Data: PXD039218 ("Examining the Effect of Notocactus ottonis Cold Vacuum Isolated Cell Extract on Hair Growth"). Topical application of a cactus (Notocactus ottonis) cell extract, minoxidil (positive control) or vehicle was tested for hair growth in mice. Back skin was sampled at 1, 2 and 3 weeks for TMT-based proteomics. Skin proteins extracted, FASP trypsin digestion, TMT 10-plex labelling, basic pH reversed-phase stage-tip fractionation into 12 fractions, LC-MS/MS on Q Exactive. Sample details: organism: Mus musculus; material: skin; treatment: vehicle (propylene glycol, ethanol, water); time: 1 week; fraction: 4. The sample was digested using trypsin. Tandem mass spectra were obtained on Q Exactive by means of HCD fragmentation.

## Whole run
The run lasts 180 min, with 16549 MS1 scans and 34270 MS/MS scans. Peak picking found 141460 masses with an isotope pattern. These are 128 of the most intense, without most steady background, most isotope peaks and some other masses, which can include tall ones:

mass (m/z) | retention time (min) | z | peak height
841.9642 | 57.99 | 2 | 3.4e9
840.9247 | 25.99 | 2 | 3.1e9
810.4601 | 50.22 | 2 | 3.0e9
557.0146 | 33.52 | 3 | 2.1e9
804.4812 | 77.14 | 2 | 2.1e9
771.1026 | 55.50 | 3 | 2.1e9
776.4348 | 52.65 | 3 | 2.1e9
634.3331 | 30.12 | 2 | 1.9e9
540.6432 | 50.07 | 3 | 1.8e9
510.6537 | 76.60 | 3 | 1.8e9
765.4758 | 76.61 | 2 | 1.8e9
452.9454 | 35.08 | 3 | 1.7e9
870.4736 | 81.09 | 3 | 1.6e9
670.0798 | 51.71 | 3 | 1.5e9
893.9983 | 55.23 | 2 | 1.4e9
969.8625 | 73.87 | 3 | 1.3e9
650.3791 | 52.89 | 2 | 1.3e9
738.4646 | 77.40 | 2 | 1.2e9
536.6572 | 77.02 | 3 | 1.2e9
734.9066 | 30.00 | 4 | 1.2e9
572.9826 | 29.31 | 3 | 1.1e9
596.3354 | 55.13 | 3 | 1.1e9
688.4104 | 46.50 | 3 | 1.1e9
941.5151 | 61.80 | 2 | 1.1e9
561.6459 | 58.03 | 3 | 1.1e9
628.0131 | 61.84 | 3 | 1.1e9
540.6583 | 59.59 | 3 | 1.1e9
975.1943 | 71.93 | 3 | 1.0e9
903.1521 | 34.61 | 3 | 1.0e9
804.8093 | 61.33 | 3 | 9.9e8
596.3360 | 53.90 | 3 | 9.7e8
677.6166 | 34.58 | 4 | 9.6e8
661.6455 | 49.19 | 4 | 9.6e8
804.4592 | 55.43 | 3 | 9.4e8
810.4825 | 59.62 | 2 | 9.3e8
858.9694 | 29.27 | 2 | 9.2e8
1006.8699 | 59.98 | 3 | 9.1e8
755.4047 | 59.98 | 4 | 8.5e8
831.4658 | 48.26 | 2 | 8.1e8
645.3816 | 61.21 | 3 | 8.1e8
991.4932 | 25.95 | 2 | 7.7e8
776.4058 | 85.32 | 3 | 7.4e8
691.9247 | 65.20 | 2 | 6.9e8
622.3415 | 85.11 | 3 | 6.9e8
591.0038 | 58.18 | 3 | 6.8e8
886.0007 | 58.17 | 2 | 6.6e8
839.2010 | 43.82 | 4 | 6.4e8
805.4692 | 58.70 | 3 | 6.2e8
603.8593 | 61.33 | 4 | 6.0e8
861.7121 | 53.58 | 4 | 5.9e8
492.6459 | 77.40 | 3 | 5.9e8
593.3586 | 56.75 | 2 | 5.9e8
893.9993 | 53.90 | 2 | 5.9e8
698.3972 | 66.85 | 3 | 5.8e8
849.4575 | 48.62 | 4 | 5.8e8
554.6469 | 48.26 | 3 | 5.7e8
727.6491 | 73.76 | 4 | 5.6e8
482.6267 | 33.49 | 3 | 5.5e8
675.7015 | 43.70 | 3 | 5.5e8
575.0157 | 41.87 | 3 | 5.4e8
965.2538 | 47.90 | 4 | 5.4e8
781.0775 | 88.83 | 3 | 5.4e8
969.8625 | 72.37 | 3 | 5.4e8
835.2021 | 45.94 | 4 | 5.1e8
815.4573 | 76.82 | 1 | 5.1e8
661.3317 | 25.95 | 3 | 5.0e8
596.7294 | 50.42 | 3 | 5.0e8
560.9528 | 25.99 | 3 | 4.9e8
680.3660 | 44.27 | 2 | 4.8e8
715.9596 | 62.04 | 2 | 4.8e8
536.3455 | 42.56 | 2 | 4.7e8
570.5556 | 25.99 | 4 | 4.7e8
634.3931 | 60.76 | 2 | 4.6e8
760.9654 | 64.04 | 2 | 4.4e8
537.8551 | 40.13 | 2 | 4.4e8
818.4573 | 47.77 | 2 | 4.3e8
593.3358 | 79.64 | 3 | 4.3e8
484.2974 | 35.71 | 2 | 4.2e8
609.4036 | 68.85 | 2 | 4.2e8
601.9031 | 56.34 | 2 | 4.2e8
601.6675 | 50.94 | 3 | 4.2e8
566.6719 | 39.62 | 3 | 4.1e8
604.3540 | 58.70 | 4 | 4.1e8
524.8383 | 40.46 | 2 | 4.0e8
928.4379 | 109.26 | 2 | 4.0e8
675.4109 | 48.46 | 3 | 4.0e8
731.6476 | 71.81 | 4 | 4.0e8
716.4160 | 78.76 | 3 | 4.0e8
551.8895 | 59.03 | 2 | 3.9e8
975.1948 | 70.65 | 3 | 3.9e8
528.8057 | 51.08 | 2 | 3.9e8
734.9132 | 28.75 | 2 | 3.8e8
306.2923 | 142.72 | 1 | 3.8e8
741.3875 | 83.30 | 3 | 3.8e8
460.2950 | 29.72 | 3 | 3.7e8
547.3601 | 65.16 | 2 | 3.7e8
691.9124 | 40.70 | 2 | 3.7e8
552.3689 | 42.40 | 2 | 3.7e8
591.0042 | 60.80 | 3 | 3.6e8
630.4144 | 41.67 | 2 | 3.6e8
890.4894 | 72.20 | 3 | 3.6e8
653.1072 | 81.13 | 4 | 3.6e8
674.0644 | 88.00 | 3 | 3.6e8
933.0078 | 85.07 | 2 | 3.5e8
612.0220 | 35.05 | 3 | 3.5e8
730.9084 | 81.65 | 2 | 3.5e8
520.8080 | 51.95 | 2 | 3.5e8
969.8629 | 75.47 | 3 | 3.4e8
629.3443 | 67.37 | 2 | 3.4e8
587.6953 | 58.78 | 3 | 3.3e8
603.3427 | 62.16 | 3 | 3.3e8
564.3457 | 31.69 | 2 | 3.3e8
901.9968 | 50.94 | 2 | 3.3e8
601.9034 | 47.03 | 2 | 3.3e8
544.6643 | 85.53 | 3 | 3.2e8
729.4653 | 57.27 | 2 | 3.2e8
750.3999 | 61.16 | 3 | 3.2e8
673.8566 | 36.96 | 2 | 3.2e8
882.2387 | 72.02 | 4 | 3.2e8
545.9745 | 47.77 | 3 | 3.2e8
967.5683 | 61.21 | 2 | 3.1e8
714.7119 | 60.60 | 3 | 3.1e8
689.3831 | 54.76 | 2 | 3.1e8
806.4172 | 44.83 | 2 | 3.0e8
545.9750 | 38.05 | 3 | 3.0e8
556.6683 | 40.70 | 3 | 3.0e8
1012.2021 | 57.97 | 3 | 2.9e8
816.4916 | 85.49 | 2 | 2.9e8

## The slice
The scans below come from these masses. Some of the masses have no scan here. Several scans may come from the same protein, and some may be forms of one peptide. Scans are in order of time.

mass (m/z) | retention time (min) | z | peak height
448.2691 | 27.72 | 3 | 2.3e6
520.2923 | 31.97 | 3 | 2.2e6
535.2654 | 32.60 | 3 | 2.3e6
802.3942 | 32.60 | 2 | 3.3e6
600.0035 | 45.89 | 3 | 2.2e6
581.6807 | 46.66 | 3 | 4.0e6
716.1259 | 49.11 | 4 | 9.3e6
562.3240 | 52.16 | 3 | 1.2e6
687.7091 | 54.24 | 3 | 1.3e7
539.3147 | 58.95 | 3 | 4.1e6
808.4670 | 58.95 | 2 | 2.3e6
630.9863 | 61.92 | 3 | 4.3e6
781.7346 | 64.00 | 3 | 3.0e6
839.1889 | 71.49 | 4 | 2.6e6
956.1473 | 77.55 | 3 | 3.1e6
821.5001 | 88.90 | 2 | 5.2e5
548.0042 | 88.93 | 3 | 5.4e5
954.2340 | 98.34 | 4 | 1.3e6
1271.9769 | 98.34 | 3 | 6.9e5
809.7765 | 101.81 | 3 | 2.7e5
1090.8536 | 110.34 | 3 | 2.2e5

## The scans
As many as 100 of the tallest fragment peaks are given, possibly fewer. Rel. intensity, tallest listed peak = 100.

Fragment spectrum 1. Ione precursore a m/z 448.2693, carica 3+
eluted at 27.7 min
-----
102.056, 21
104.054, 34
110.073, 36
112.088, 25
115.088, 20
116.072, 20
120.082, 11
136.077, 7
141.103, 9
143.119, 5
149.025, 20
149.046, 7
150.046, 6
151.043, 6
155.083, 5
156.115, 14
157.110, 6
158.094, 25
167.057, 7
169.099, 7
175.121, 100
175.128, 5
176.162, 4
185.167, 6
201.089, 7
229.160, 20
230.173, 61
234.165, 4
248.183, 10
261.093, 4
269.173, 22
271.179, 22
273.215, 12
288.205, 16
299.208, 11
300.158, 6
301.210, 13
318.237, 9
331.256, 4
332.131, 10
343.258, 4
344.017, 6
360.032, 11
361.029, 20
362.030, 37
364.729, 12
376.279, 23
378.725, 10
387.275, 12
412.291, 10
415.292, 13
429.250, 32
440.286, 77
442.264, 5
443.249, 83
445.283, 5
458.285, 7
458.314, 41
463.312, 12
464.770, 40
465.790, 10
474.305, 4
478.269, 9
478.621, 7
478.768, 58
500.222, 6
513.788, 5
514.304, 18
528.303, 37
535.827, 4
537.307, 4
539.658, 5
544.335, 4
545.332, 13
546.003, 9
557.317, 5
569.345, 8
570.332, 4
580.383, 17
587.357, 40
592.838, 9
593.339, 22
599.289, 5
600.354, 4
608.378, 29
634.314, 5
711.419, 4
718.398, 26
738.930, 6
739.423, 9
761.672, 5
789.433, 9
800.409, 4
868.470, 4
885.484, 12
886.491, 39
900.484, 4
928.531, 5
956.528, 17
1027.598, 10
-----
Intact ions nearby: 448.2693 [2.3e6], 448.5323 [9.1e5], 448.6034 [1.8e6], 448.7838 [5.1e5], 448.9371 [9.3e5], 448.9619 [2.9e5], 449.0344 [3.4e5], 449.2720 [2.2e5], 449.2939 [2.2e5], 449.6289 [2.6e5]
Likeliest peptide: (+229.16)-ARPAMEAVIR [very strong]
Protein: Protein Niban 2 (Niban2, Q8R1F1, Mus musculus)
Explained peaks: 175.12 = y1, 443.25 = b6^2, 440.29 = b2-NH3, 230.17 = intact tag, 478.77 = b7^2, 458.31 = y4, 587.36 = y5, 886.49 = y8, 528.30 = b8^2, 104.05 = imm. M, 608.38 = b4-NH3, 718.40 = y6, 158.09 = y1-NH3, 112.09 = imm. R-NH3, 269.17 = b3-NH3^2, 271.18 = y2-NH3, 102.06 = imm. E, 229.16 = b2^2, 956.53 = b7, 288.21 = y2, 301.21 = b1, 273.22 = a1, 885.48 = b6, 387.28 = y3, 332.13 = int(AME), 378.73 = b5^2, 739.42 = b5-NH3, 789.43 = y7, 141.10 = int(PA-CO), 569.35 = y5-H2O, 201.09 = int(EA), 169.10 = int(PA), 500.22 = int(PAMEA), 157.11 = y1-H2O, 300.16 = int(EAV), 928.53 = a7, 442.26 = parent-H2O^3, 599.29 = int(PAMEAV), 868.47 = b6-NH3, 570.33 = y5-NH3, 261.09 = int(ME)

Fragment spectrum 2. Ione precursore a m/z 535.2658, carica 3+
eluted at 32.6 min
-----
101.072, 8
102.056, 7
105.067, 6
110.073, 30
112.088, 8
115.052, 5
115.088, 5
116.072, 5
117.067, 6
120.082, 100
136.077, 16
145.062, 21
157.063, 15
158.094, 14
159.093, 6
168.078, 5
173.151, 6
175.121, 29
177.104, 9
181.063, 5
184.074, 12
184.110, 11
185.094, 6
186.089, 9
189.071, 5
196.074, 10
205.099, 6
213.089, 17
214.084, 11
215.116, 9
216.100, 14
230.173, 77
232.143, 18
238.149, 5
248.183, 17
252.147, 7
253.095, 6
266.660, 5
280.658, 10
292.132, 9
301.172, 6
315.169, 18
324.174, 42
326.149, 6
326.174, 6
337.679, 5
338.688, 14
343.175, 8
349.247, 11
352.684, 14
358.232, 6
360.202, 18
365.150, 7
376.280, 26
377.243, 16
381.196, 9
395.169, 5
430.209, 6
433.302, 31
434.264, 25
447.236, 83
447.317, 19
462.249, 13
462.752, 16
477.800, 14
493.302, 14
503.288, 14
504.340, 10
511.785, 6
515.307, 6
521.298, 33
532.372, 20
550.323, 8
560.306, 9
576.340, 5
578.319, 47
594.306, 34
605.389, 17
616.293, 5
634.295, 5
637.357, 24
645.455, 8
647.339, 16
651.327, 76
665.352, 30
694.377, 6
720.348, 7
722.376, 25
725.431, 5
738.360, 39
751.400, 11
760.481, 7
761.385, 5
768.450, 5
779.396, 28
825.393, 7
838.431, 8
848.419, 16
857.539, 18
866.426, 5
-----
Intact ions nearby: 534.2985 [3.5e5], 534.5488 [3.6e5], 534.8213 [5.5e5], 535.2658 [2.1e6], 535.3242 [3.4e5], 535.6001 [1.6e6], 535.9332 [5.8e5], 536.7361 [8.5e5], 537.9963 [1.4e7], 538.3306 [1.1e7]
Likeliest peptide: (+229.16)-FGSGSGGSSGFSQGR [very strong]
Protein: Hornerin (Hrnr, Q8VHD8, Mus musculus)
Explained peaks: 120.08 = imm. F, 447.24 = y4, 230.17 = intact tag, 651.33 = y6, 578.32 = b4, 738.36 = y7, 594.31 = y5, 521.30 = b3, 665.35 = b5, 175.12 = y1, 779.40 = b7, 722.38 = b6, 434.26 = b2, 637.36 = a5, 145.06 = int(GS), 360.20 = y3, 232.14 = y2, 647.34 = b5-H2O, 377.24 = b1, 848.42 = b8-H2O, 158.09 = y1-NH3, 216.10 = int(SQ), 493.30 = a3, 503.29 = b3-H2O, 751.40 = a7, 349.25 = a1, 560.31 = b4-H2O, 215.12 = y2-NH3, 177.10 = int(GF-CO), 186.09 = int(QG), 292.13 = int(SGF), 550.32 = a4, 101.07 = imm. Q, 838.43 = a8, 112.09 = imm. R-NH3, 343.18 = y3-NH3, 720.35 = y7-H2O, 825.39 = y8, 117.07 = int(GS-CO), 205.10 = int(GF), 694.38 = a6, 430.21 = y4-NH3, 866.43 = b8, 115.05 = int(GG), 634.30 = y6-NH3, 761.39 = b7-H2O

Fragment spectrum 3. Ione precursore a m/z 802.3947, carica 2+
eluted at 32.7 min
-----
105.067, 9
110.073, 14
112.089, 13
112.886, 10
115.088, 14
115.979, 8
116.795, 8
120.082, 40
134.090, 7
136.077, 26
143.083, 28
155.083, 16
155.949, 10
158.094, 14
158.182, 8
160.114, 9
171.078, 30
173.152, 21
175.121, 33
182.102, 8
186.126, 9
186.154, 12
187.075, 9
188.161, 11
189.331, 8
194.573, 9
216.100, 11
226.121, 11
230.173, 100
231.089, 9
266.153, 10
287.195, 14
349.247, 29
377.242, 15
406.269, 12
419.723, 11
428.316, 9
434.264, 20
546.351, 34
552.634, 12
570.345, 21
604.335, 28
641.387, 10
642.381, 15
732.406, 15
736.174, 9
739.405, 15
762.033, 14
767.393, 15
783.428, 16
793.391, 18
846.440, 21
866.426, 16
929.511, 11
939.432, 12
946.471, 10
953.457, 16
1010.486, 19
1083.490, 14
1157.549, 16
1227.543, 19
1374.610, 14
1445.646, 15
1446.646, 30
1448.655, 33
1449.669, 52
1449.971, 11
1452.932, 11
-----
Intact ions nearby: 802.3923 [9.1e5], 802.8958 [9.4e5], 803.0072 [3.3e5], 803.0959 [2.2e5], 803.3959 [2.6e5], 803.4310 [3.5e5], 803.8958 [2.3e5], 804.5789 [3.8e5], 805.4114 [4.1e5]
The same neutral mass as scan 2, at another charge and at about the same time. Recurring here: scan 2's b1, b2, b8 and y1.
Likeliest peptide: (+229.16)-FGSGSGGSSGFSQGR [very strong]
Protein: Hornerin (Hrnr, Q8VHD8, Mus musculus)
Explained peaks: 230.17 = intact tag, 120.08 = imm. F, 175.12 = y1, 349.25 = a1, 434.26 = b2, 1227.54 = y14, 1010.49 = b10, 793.39 = parent-H2O^2, 1157.55 = b11, 866.43 = b8, 953.46 = b9, 377.24 = b1, 158.09 = y1-NH3, 1083.49 = y12, 112.09 = imm. R-NH3, 939.43 = y10, 406.27 = a2

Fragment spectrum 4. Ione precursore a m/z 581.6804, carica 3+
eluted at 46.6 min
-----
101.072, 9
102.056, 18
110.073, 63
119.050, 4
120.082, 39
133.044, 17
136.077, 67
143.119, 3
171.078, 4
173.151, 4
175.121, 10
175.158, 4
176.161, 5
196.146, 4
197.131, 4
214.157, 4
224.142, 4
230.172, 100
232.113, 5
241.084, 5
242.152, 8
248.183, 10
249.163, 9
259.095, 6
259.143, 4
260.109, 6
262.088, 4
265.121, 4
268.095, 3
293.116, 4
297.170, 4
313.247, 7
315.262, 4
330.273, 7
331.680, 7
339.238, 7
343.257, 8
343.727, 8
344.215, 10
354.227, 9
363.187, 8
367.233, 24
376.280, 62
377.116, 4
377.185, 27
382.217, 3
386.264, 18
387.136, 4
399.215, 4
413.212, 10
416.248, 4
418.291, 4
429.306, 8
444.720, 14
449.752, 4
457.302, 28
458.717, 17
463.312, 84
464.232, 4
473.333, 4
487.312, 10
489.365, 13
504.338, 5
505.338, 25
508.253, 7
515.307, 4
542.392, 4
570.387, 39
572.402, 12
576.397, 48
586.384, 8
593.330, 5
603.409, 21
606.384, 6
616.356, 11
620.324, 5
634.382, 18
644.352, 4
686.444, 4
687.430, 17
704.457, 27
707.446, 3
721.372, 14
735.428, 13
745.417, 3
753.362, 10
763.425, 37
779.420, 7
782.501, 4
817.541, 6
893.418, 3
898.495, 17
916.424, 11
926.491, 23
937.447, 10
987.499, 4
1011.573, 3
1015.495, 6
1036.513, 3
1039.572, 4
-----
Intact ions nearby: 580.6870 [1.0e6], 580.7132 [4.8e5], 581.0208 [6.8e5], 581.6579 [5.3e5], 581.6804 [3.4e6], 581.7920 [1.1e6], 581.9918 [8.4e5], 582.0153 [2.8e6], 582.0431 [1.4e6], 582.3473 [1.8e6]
Likeliest peptide: FK(+229.16)EEYIQLSK(+229.16) [very strong]
Protein: Plasminogen activator inhibitor 2, macrophage (Serpinb2, P12388, Mus musculus)
Explained peaks: 230.17 = intact tag, 463.31 = y2, 136.08 = imm. Y, 376.28 = y1, 576.40 = y3, 120.08 = imm. F, 763.43 = b4, 704.46 = y4, 505.34 = b2, 926.49 = b5, 634.38 = b3, 102.06 = imm. E, 898.50 = a5, 687.43 = y4-NH3, 735.43 = a4, 616.36 = int(K(+229.16)EE), 344.22 = y4-NH3^2, 101.07 = imm. Q, 343.73 = y4-H2O^2, 779.42 = int(K(+229.16)EEY), 817.54 = y5, 606.38 = a3, 686.44 = y4-H2O, 1039.57 = b6, 745.42 = b4-H2O, 382.22 = b4^2

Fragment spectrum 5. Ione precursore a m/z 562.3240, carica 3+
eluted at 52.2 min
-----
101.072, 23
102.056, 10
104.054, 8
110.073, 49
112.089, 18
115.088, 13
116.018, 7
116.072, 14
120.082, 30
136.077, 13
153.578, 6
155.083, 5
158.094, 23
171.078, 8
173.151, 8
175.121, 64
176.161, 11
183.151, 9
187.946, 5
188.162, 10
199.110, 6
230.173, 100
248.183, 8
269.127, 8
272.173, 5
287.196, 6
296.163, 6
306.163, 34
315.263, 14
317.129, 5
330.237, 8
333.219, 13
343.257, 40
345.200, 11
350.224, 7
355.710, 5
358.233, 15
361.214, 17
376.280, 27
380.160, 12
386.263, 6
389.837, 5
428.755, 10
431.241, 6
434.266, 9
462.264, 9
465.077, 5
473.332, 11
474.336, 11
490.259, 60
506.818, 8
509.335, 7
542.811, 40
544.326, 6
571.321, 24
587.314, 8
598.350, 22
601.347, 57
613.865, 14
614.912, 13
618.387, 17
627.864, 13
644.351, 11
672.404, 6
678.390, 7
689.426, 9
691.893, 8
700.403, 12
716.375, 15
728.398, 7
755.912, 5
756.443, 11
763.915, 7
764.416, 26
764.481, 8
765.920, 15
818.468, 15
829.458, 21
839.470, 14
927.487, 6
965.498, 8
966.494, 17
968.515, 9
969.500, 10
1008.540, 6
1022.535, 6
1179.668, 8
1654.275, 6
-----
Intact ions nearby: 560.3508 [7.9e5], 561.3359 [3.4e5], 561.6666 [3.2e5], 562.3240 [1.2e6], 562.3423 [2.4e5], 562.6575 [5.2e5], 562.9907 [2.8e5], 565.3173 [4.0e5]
Likeliest peptide: (+229.16)-MEPLRLDGLQQR [very strong]
Protein: Protein Niban 2 (Niban2, Q8R1F1, Mus musculus)
Explained peaks: 230.17 = intact tag, 175.12 = y1, 490.26 = b2, 601.35 = y5, 542.81 = b7^2, 571.32 = b8^2, 158.09 = y1-NH3, 101.07 = imm. Q, 598.35 = y10^2, 829.46 = y7, 112.09 = imm. R-NH3, 361.21 = b1, 716.38 = y6, 839.47 = b5-NH3, 333.22 = a1, 627.86 = b9^2, 700.40 = b4, 428.76 = b5^2, 102.06 = imm. E, 462.26 = a2, 104.05 = imm. M, 587.31 = b3, 691.89 = b10^2, 672.40 = a4, 431.24 = y3, 544.33 = y4

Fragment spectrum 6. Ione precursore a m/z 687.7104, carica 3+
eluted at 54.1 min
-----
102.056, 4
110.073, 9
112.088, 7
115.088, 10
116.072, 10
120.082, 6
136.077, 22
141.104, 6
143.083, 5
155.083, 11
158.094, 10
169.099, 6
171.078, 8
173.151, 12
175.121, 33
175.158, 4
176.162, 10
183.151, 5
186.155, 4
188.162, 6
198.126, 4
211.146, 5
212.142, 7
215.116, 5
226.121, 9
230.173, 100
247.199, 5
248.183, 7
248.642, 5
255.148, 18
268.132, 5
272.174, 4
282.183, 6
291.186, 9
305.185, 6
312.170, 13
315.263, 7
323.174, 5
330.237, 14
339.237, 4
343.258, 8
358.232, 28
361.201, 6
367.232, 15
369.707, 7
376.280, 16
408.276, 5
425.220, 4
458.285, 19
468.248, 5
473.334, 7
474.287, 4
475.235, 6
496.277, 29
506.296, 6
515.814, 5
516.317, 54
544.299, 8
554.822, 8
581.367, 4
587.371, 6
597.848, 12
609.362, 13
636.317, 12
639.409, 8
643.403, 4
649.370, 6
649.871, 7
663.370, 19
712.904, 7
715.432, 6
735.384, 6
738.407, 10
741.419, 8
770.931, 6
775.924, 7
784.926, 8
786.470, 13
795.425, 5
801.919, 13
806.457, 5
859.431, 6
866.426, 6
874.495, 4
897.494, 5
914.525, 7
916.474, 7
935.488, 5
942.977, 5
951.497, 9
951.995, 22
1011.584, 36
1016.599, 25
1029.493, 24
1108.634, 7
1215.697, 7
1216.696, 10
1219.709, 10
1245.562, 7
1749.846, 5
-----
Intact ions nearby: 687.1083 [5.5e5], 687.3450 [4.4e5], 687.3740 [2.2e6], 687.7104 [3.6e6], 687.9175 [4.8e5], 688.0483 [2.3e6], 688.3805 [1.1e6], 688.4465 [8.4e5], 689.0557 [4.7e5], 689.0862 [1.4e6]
Likeliest peptide: (+229.16)-HEIEGTGPPQAQLLWR [strong]
Protein: Protein Niban 2 (Niban2, Q8R1F1, Mus musculus)
Explained peaks: 230.17 = intact tag, 1011.58 = y8, 175.12 = y1, 496.28 = b2, 367.23 = b1, 609.36 = b3, 786.47 = y6, 738.41 = b4, 158.09 = y1-NH3, 110.07 = imm. H, 554.82 = y9^2, 112.09 = imm. R-NH3, 369.71 = b4^2, 1108.63 = y9, 914.53 = y7, 587.37 = y4, 506.30 = y8^2, 361.20 = y2, 715.43 = y5, 305.19 = b3^2, 248.64 = b2^2, 323.17 = int(PPQ), 897.49 = y7-NH3, 935.49 = b7-H2O, 468.25 = b7-H2O^2, 795.43 = b5, 102.06 = imm. E, 581.37 = a3, 474.29 = y3, 425.22 = int(PQAQ), 339.24 = a1

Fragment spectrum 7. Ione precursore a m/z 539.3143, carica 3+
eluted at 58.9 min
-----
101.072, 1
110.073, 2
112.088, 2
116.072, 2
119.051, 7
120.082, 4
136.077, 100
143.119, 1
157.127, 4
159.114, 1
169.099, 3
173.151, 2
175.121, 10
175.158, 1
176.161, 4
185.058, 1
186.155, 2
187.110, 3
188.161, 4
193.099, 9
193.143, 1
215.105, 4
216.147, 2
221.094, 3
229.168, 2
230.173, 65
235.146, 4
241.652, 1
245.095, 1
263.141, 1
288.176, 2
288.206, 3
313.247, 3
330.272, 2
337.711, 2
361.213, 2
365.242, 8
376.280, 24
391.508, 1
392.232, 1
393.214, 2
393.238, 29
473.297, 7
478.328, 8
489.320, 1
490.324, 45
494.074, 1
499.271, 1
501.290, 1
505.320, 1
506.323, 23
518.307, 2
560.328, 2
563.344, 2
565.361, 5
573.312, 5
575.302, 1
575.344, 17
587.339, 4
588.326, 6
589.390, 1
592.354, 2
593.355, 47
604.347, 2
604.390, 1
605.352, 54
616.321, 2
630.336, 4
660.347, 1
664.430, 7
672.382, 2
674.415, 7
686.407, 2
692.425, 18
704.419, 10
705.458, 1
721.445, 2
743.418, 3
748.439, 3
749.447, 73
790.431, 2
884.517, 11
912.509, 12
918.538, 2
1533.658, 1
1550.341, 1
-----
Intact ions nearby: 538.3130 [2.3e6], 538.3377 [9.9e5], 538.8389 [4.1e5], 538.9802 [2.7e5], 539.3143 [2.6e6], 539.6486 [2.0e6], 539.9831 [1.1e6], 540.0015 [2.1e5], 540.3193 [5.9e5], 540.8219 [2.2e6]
Likeliest peptide: (+229.16)-YISVGYVDNK(+229.16) [very strong]
Protein: H-2 class I histocompatibility antigen, D-B alpha chain (H2-D1, P01899, Mus musculus) (or a close relative)
Explained peaks: 136.08 = imm. Y, 749.45 = b5, 230.17 = intact tag, 605.35 = y3, 593.36 = b3, 490.32 = y2, 393.24 = b1, 376.28 = y1, 506.32 = b2, 692.43 = b4, 575.34 = b3-H2O, 912.51 = b6, 884.52 = a6, 704.42 = y4, 193.10 = int(GY-CO), 365.24 = a1, 478.33 = a2, 664.43 = a4, 674.42 = b4-H2O, 473.30 = y2-NH3, 588.33 = y3-NH3, 565.36 = a3, 235.15 = int(YV-CO), 587.34 = y3-H2O, 215.11 = int(VD), 187.11 = int(SV), 221.09 = int(GY), 169.10 = int(SV-H2O), 686.41 = y4-H2O, 159.11 = int(SV-CO), 263.14 = int(YV)

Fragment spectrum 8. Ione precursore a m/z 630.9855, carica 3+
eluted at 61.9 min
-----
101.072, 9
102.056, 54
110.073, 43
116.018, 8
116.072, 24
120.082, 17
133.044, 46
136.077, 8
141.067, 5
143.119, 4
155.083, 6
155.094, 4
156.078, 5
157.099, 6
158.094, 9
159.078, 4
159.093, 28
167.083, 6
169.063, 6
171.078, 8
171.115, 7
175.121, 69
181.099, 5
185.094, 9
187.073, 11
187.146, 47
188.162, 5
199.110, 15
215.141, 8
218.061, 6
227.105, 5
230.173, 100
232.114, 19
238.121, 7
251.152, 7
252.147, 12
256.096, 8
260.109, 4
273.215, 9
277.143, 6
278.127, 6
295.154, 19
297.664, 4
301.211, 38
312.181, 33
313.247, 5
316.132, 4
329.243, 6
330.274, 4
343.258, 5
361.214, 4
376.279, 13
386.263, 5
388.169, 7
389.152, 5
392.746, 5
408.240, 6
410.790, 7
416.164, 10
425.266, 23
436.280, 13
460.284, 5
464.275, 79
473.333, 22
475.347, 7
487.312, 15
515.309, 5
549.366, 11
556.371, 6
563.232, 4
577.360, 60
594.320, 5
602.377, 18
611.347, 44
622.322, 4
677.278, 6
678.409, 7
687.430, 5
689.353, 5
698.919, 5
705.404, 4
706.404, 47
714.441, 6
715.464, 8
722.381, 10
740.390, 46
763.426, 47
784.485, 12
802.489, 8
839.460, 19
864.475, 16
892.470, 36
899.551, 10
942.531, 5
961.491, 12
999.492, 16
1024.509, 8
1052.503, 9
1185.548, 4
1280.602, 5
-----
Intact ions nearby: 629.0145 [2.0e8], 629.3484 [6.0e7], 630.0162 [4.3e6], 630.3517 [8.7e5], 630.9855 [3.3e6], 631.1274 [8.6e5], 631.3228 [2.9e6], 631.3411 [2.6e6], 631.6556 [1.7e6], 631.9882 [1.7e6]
Likeliest peptide: (+229.16)-AYLEGEC(+57.02)VEWLHR [strong]
Protein: H-2 class I histocompatibility antigen, D-B alpha chain (H2-D1, P01899, Mus musculus) (or a close relative)
Explained peaks: 230.17 = intact tag, 464.28 = b2, 175.12 = y1, 577.36 = b3, 102.06 = imm. E, 763.43 = b5, 706.40 = b4, 133.04 = imm. C(cam), 740.39 = y5, 611.35 = y4, 110.07 = imm. H, 301.21 = b1, 892.47 = b6, 312.18 = y2, 159.09 = imm. W, 425.27 = y3, 232.11 = int(C(+57.02)V-CO), 295.15 = y2-NH3, 839.46 = y6, 999.49 = y7, 864.48 = a6, 436.28 = a2, 187.07 = int(EG), 549.37 = a3, 722.38 = y5-H2O, 273.22 = a1, 158.09 = y1-NH3, 1052.50 = b7, 136.08 = imm. Y, 1024.51 = a7, 678.41 = a4, 251.15 = int(LH), 408.24 = y3-NH3, 169.06 = int(EG-H2O), 389.15 = int(EC(+57.02)V), 594.32 = y4-NH3, 260.11 = int(C(+57.02)V), 297.66 = y4-NH3^2, 159.08 = int(EG-CO), 1185.55 = y9, 316.13 = int(EW)

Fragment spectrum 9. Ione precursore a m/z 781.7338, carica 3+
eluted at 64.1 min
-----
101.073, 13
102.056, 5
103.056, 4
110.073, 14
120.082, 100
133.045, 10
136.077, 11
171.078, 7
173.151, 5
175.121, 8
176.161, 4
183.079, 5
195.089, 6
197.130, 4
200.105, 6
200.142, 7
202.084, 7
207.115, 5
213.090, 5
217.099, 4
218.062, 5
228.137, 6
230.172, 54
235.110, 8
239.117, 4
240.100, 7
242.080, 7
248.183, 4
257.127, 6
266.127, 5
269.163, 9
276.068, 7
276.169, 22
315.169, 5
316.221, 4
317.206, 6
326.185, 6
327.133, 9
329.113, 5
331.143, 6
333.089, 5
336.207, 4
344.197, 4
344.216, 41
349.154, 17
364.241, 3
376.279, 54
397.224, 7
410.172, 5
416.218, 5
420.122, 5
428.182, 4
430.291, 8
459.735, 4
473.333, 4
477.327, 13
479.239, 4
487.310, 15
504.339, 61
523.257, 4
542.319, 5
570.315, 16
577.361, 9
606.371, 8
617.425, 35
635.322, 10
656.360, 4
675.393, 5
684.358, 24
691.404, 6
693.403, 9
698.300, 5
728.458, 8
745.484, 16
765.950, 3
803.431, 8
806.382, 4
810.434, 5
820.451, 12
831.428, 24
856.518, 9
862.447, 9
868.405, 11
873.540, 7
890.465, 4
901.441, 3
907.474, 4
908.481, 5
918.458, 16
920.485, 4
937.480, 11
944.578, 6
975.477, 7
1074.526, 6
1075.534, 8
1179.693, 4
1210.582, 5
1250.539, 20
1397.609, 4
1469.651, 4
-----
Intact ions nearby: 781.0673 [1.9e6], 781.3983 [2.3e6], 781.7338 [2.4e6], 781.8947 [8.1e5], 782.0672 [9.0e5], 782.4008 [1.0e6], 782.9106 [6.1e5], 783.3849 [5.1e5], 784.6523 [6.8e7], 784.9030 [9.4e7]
Likeliest peptide: (+229.16)-NPENFSGC(+57.02)DFAQQIQK(+229.16) selected as M+2 [very strong]
Protein: Plasminogen activator inhibitor 2, macrophage (Serpinb2, P12388, Mus musculus)
Explained peaks: 120.08 = imm. F, 504.34 = y2, 230.17 = intact tag, 376.28 = y1, 344.22 = b1, 617.43 = y3, 831.43 = b5, 684.36 = b4, 1250.54 = b9, 349.15 = int(NFS), 745.48 = y4, 570.32 = b3, 918.46 = b6, 487.31 = y2-NH3, 101.07 = imm. Q, 133.05 = imm. C(cam), 856.52 = y5-NH3, 235.11 = int(FS), 728.46 = y4-NH3, 803.43 = a5, 975.48 = b7, 276.07 = int(C(+57.02)D), 873.54 = y5, 331.14 = int(NFS-H2O), 944.58 = y6, 200.11 = int(AQ), 257.13 = int(QQ), 420.12 = int(SGC(+57.02)D), 218.06 = int(GC(+57.02)), 102.06 = imm. E, 542.32 = a3, 333.09 = int(GC(+57.02)D), 207.12 = int(FS-CO), 217.10 = int(FS-H2O), 890.47 = a6, 316.22 = a1, 1397.61 = b10, 656.36 = a4, 901.44 = b6-NH3

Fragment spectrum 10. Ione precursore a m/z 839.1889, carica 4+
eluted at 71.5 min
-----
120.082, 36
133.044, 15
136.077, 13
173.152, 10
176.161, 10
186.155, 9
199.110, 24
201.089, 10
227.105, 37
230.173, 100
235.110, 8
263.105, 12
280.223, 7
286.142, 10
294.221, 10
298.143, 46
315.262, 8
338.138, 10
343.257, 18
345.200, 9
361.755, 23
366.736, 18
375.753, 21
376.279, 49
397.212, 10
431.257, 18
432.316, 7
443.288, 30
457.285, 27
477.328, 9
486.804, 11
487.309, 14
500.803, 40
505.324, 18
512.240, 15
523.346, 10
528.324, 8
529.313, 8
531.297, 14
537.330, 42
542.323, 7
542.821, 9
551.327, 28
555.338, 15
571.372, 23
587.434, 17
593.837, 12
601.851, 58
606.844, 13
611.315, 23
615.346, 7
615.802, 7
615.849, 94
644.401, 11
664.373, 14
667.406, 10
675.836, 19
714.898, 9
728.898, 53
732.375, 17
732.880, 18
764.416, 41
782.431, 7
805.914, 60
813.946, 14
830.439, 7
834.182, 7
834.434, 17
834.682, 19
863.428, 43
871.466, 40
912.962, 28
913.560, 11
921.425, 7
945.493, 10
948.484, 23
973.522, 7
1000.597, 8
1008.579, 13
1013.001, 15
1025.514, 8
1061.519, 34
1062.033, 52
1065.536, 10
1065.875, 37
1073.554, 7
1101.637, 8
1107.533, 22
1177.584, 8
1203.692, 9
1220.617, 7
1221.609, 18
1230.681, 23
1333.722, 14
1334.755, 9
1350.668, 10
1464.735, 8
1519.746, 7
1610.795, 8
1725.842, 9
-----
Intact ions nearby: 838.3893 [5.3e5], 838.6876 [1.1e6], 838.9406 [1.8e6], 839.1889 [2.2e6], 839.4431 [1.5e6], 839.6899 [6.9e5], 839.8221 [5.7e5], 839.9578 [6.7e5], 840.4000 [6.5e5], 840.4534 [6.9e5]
Likeliest peptide: (+229.16)-K(+229.16)YYSTEPEAVDFLEC(+57.02)AEEAREK(+229.16) selected as M+2 [very strong]
Protein: Plasminogen activator inhibitor 2, macrophage (Serpinb2, P12388, Mus musculus)
Explained peaks: 230.17 = intact tag, 615.85 = b6^2, 805.91 = y11^2, 728.90 = b8^2, 376.28 = y1, 298.14 = int(PEA), 863.43 = y12^2, 764.42 = b9^2, 500.80 = b4^2, 871.47 = b11^2, 227.11 = int(EP), 120.08 = imm. F, 1061.52 = y16^2, 551.33 = b5^2, 912.96 = y13^2, 457.29 = b3^2, 199.11 = int(EP-CO), 948.48 = y14^2, 611.32 = y8^2, 1230.68 = b6, 375.75 = b2^2, 834.68 = parent-NH3^4 isotope, 675.84 = y9^2, 431.26 = y5^2, 1221.61 = y8, 366.74 = y4^2, 505.32 = y2, 732.88 = y10^2 isotope, 732.38 = y10^2, 587.43 = b1, 834.43 = parent-NH3^4, 1013.00 = y15^2, 512.24 = int(PEAVD), 133.04 = imm. C(cam), 664.37 = b7^2, 487.31 = y2-H2O, 813.95 = b10^2, 531.30 = y7^2, 606.84 = b6-H2O^2, 136.08 = imm. Y, 263.11 = int(DF), 913.56 = b3, 644.40 = y3-NH3, 397.21 = int(PEAV), 201.09 = int(EA), 294.22 = b1^2, 286.14 = int(AVD), 1350.67 = y9, 1725.84 = y12, 542.82 = b5-H2O^2 isotope, 1101.64 = b5, 235.11 = int(DF-CO), 1000.60 = b4, 542.32 = b5-H2O^2, 834.18 = parent-H2O^4, 973.52 = y6-NH3

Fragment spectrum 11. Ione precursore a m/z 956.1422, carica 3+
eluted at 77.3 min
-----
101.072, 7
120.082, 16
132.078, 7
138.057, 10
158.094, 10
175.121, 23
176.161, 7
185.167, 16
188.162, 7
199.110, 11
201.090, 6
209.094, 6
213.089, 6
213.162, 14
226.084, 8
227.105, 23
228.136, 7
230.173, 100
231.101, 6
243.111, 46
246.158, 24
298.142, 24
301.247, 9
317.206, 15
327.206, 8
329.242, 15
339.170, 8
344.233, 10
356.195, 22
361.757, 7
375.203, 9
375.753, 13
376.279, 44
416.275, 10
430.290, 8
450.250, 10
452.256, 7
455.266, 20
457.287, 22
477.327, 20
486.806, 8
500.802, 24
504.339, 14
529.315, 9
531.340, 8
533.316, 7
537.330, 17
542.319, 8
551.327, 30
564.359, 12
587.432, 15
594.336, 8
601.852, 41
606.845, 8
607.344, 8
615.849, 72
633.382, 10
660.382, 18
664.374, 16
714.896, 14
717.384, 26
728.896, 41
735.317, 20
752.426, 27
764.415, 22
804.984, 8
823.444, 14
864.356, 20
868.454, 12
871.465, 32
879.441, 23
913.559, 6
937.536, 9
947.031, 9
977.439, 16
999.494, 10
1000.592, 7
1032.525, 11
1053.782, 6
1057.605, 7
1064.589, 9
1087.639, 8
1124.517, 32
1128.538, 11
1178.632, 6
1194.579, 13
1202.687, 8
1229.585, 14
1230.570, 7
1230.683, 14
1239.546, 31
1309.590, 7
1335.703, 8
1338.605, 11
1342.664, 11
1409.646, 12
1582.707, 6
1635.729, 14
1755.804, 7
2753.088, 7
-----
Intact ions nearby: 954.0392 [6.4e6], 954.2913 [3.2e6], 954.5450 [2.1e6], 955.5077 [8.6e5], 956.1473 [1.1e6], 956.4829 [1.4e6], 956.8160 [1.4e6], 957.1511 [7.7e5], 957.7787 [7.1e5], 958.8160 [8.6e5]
Likeliest peptide: (+229.16)-K(+229.16)YYSTEPEAVDFLEC(+57.02)AEEAR selected as M+1 [strong]
Protein: Plasminogen activator inhibitor 2, macrophage (Serpinb2, P12388, Mus musculus)
Explained peaks: 230.17 = intact tag, 615.85 = b6^2, 728.90 = b8^2, 871.47 = b11^2, 1124.52 = y9, 1239.55 = y10, 551.33 = b5^2, 246.16 = y2, 500.80 = b4^2, 298.14 = int(PEA), 175.12 = y1, 764.42 = b9^2, 457.29 = b3^2, 735.32 = y6, 864.36 = y7, 120.08 = imm. F, 977.44 = y8, 664.37 = b7^2, 587.43 = b1, 1635.73 = y14, 1230.68 = b6, 375.75 = b2^2, 1409.65 = y12, 1338.61 = y11, 158.09 = y1-NH3, 375.20 = y3, 1202.69 = a6, 542.32 = b5-H2O^2, 607.34 = b6-NH3^2, 606.85 = b6-H2O^2, 1000.59 = b4, 913.56 = b3

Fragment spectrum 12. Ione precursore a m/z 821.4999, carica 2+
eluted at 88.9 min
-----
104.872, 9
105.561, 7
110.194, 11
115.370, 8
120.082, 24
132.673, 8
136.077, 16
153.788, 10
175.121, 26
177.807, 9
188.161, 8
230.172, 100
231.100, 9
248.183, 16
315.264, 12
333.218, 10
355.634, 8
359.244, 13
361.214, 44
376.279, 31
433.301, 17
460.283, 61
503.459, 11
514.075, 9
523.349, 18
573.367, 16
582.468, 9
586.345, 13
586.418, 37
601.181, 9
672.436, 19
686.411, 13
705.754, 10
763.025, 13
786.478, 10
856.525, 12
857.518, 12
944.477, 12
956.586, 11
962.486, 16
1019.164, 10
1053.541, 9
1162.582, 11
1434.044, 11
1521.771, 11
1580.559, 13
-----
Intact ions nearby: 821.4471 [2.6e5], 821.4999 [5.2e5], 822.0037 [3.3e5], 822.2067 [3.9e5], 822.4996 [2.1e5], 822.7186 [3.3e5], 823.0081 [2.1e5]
Likeliest peptide: (+229.16)-MVLVNAVYFK(+229.16) [very strong]
Protein: Plasminogen activator inhibitor 2, macrophage (Serpinb2, P12388, Mus musculus) (or a close relative)
Explained peaks: 230.17 = intact tag, 460.28 = b2, 361.21 = b1, 376.28 = y1, 120.08 = imm. F, 672.44 = b4, 523.35 = y2, 573.37 = b3, 136.08 = imm. Y, 686.41 = y3, 857.52 = b6, 856.53 = y5, 956.59 = b7, 786.48 = b5, 333.22 = a1

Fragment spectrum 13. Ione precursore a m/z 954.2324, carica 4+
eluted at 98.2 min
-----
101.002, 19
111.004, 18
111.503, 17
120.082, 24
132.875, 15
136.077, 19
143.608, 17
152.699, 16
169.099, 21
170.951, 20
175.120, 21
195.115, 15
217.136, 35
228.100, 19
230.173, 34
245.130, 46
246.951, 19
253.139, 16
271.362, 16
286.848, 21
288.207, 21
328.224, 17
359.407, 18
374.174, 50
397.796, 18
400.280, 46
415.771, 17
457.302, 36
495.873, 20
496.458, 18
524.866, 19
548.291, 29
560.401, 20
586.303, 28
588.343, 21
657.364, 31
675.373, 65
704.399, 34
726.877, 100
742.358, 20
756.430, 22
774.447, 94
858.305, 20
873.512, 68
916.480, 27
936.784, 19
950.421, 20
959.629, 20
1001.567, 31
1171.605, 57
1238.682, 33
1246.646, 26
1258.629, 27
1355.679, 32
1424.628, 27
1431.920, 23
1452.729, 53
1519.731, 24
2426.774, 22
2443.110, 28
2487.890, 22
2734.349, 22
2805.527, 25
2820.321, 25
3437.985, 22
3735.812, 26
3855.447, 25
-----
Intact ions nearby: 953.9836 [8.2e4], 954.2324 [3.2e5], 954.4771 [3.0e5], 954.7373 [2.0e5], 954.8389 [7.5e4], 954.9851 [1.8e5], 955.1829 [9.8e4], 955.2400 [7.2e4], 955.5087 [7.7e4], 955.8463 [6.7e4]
Likeliest peptide: (+229.16)-QVMSVVQDEESGLPFEAGVEPPSPASPDSVTELR selected as M+1 [strong] / (+229.16)-QVMSVVQ(+0.98)DEESGLPFEAGVEPPSPASPDSVTELR [very weak]
The 1 Da shift has two readings: isotope or deamidation.
Protein: Protein Niban 2 (Niban2, Q8R1F1, Mus musculus)
Explained peaks, taking the likeliest candidate: 726.88 = y14^2, 774.45 = b5, 873.51 = b6, 675.37 = b4, 1171.61 = y11, 1452.73 = y14, 374.17 = int(PFE), 245.13 = int(PF), 457.30 = b2, 217.14 = int(PF-CO), 704.40 = y6, 230.17 = intact tag, 1355.68 = y13, 657.36 = b4-H2O, 1001.57 = b7, 586.30 = y11^2, 1258.63 = y12, 916.48 = y8, 120.08 = imm. F, 756.43 = b5-H2O, 588.34 = b3, 169.10 = int(PA), 288.21 = y2, 175.12 = y1, 195.12 = int(PP)

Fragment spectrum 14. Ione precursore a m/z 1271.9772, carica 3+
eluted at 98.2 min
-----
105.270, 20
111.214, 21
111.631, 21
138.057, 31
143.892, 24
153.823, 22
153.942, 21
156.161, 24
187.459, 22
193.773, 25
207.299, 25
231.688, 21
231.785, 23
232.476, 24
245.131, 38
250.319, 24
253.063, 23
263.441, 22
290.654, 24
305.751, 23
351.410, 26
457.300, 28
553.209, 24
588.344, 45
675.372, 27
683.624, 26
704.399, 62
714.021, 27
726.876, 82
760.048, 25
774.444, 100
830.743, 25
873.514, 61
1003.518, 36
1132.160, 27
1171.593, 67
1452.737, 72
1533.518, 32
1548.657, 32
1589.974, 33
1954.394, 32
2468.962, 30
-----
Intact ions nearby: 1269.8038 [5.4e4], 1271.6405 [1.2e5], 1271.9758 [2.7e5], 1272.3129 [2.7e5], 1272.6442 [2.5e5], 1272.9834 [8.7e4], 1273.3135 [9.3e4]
Likeliest peptide: (+229.16)-QVMSVVQDEESGLPFEAGVEPPSPASPDSVTELR selected as M+1 [strong]
Protein: Protein Niban 2 (Niban2, Q8R1F1, Mus musculus)
Explained peaks: 774.44 = b5, 726.88 = y14^2, 1452.74 = y14, 1171.59 = y11, 704.40 = y6, 873.51 = b6, 588.34 = b3, 245.13 = int(PF), 1003.52 = y9, 457.30 = b2, 675.37 = b4

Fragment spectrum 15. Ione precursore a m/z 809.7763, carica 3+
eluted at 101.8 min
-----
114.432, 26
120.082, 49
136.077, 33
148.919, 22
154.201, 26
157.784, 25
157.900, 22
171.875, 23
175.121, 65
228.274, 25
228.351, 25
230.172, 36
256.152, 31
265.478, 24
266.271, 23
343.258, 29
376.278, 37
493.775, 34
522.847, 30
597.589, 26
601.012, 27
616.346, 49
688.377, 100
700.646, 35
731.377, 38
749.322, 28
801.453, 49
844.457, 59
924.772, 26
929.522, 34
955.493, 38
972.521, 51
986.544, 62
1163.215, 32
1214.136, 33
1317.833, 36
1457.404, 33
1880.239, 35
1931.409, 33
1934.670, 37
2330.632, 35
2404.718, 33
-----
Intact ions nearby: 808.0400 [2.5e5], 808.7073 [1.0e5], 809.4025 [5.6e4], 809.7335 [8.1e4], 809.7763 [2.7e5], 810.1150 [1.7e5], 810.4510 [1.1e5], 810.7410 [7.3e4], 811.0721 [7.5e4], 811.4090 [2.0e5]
Likeliest peptide: (+229.16)-LSEELQGLDQLQLDNDVLR [very strong]
Protein: Upstream stimulatory factor 1 (Usf1, Q61069, Mus musculus)
Explained peaks: 688.38 = b4, 175.12 = y1, 986.54 = b7, 844.46 = y7, 972.52 = y8, 616.35 = y5, 955.49 = y8-NH3, 731.38 = y6, 230.17 = intact tag, 929.52 = b6, 343.26 = b1

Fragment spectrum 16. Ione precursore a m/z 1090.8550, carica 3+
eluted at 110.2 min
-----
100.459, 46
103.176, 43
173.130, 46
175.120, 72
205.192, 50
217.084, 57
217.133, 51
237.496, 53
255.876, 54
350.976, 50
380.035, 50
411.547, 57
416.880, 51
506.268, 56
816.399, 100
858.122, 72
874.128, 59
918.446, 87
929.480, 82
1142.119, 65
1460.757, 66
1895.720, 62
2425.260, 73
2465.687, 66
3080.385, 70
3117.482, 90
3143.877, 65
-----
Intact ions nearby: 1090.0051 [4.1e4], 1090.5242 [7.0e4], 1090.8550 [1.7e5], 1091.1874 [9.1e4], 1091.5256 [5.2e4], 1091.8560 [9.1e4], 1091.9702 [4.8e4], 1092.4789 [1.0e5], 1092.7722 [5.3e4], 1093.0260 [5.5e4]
Likeliest peptide: unknown

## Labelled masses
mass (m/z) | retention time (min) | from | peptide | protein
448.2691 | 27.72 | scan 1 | (+229.16)-ARPAMEAVIR | Niban2
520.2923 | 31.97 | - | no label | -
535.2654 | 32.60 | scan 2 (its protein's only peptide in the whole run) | (+229.16)-FGSGSGGSSGFSQGR | Hrnr (rests on one peptide)
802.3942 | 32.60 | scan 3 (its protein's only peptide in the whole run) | (+229.16)-FGSGSGGSSGFSQGR | Hrnr (rests on one peptide)
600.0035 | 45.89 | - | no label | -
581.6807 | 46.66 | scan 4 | FK(+229.16)EEYIQLSK(+229.16) | Serpinb2
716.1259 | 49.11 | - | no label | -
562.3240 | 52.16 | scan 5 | (+229.16)-MEPLRLDGLQQR | Niban2
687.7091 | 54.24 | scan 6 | (+229.16)-HEIEGTGPPQAQLLWR | Niban2
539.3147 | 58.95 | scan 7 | (+229.16)-YISVGYVDNK(+229.16) | H2-D1 (or a close relative)
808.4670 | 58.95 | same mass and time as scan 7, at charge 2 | (+229.16)-YISVGYVDNK(+229.16) | H2-D1 (or a close relative)
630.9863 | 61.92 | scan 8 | (+229.16)-AYLEGEC(+57.02)VEWLHR | H2-D1 (or a close relative)
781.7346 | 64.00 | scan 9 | (+229.16)-NPENFSGC(+57.02)DFAQQIQK(+229.16) selected as M+2 | Serpinb2
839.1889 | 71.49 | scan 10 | (+229.16)-K(+229.16)YYSTEPEAVDFLEC(+57.02)AEEAREK(+229.16) selected as M+2 | Serpinb2
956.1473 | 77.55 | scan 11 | (+229.16)-K(+229.16)YYSTEPEAVDFLEC(+57.02)AEEAR selected as M+1 | Serpinb2
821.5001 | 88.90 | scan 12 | (+229.16)-MVLVNAVYFK(+229.16) | Serpinb2 (or a close relative)
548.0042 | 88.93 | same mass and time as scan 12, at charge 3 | (+229.16)-MVLVNAVYFK(+229.16) | Serpinb2 (or a close relative)
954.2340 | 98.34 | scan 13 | (+229.16)-QVMSVVQDEESGLPFEAGVEPPSPASPDSVTELR selected as M+1 | Niban2
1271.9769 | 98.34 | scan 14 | (+229.16)-QVMSVVQDEESGLPFEAGVEPPSPASPDSVTELR selected as M+1 | Niban2
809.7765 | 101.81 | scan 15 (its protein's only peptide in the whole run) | (+229.16)-LSEELQGLDQLQLDNDVLR | Usf1 (rests on one peptide)
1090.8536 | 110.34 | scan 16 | no label | -

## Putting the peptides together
- Scans 1, 5, 6, 13 and 14: 4 peptides of Protein Niban 2 (Niban2, Q8R1F1, Mus musculus). These scans cover residues 46-61, 297-306, 409-420 and 625-658 of its 749 residues.
- Scans 4, 9, 10, 11 and 12: 5 peptides of Plasminogen activator inhibitor 2, macrophage (Serpinb2, P12388, Mus musculus). These scans cover residues 72-87, 137-168 and 196-205 of its 415 residues. 1 of the peptides could also come from a close relative.
- Scans 7 and 8: 2 peptides of H-2 class I histocompatibility antigen, D-B alpha chain (H2-D1, P01899, Mus musculus). These scans cover residues 46-55 and 182-194 of its 362 residues. Each could also come from a close relative.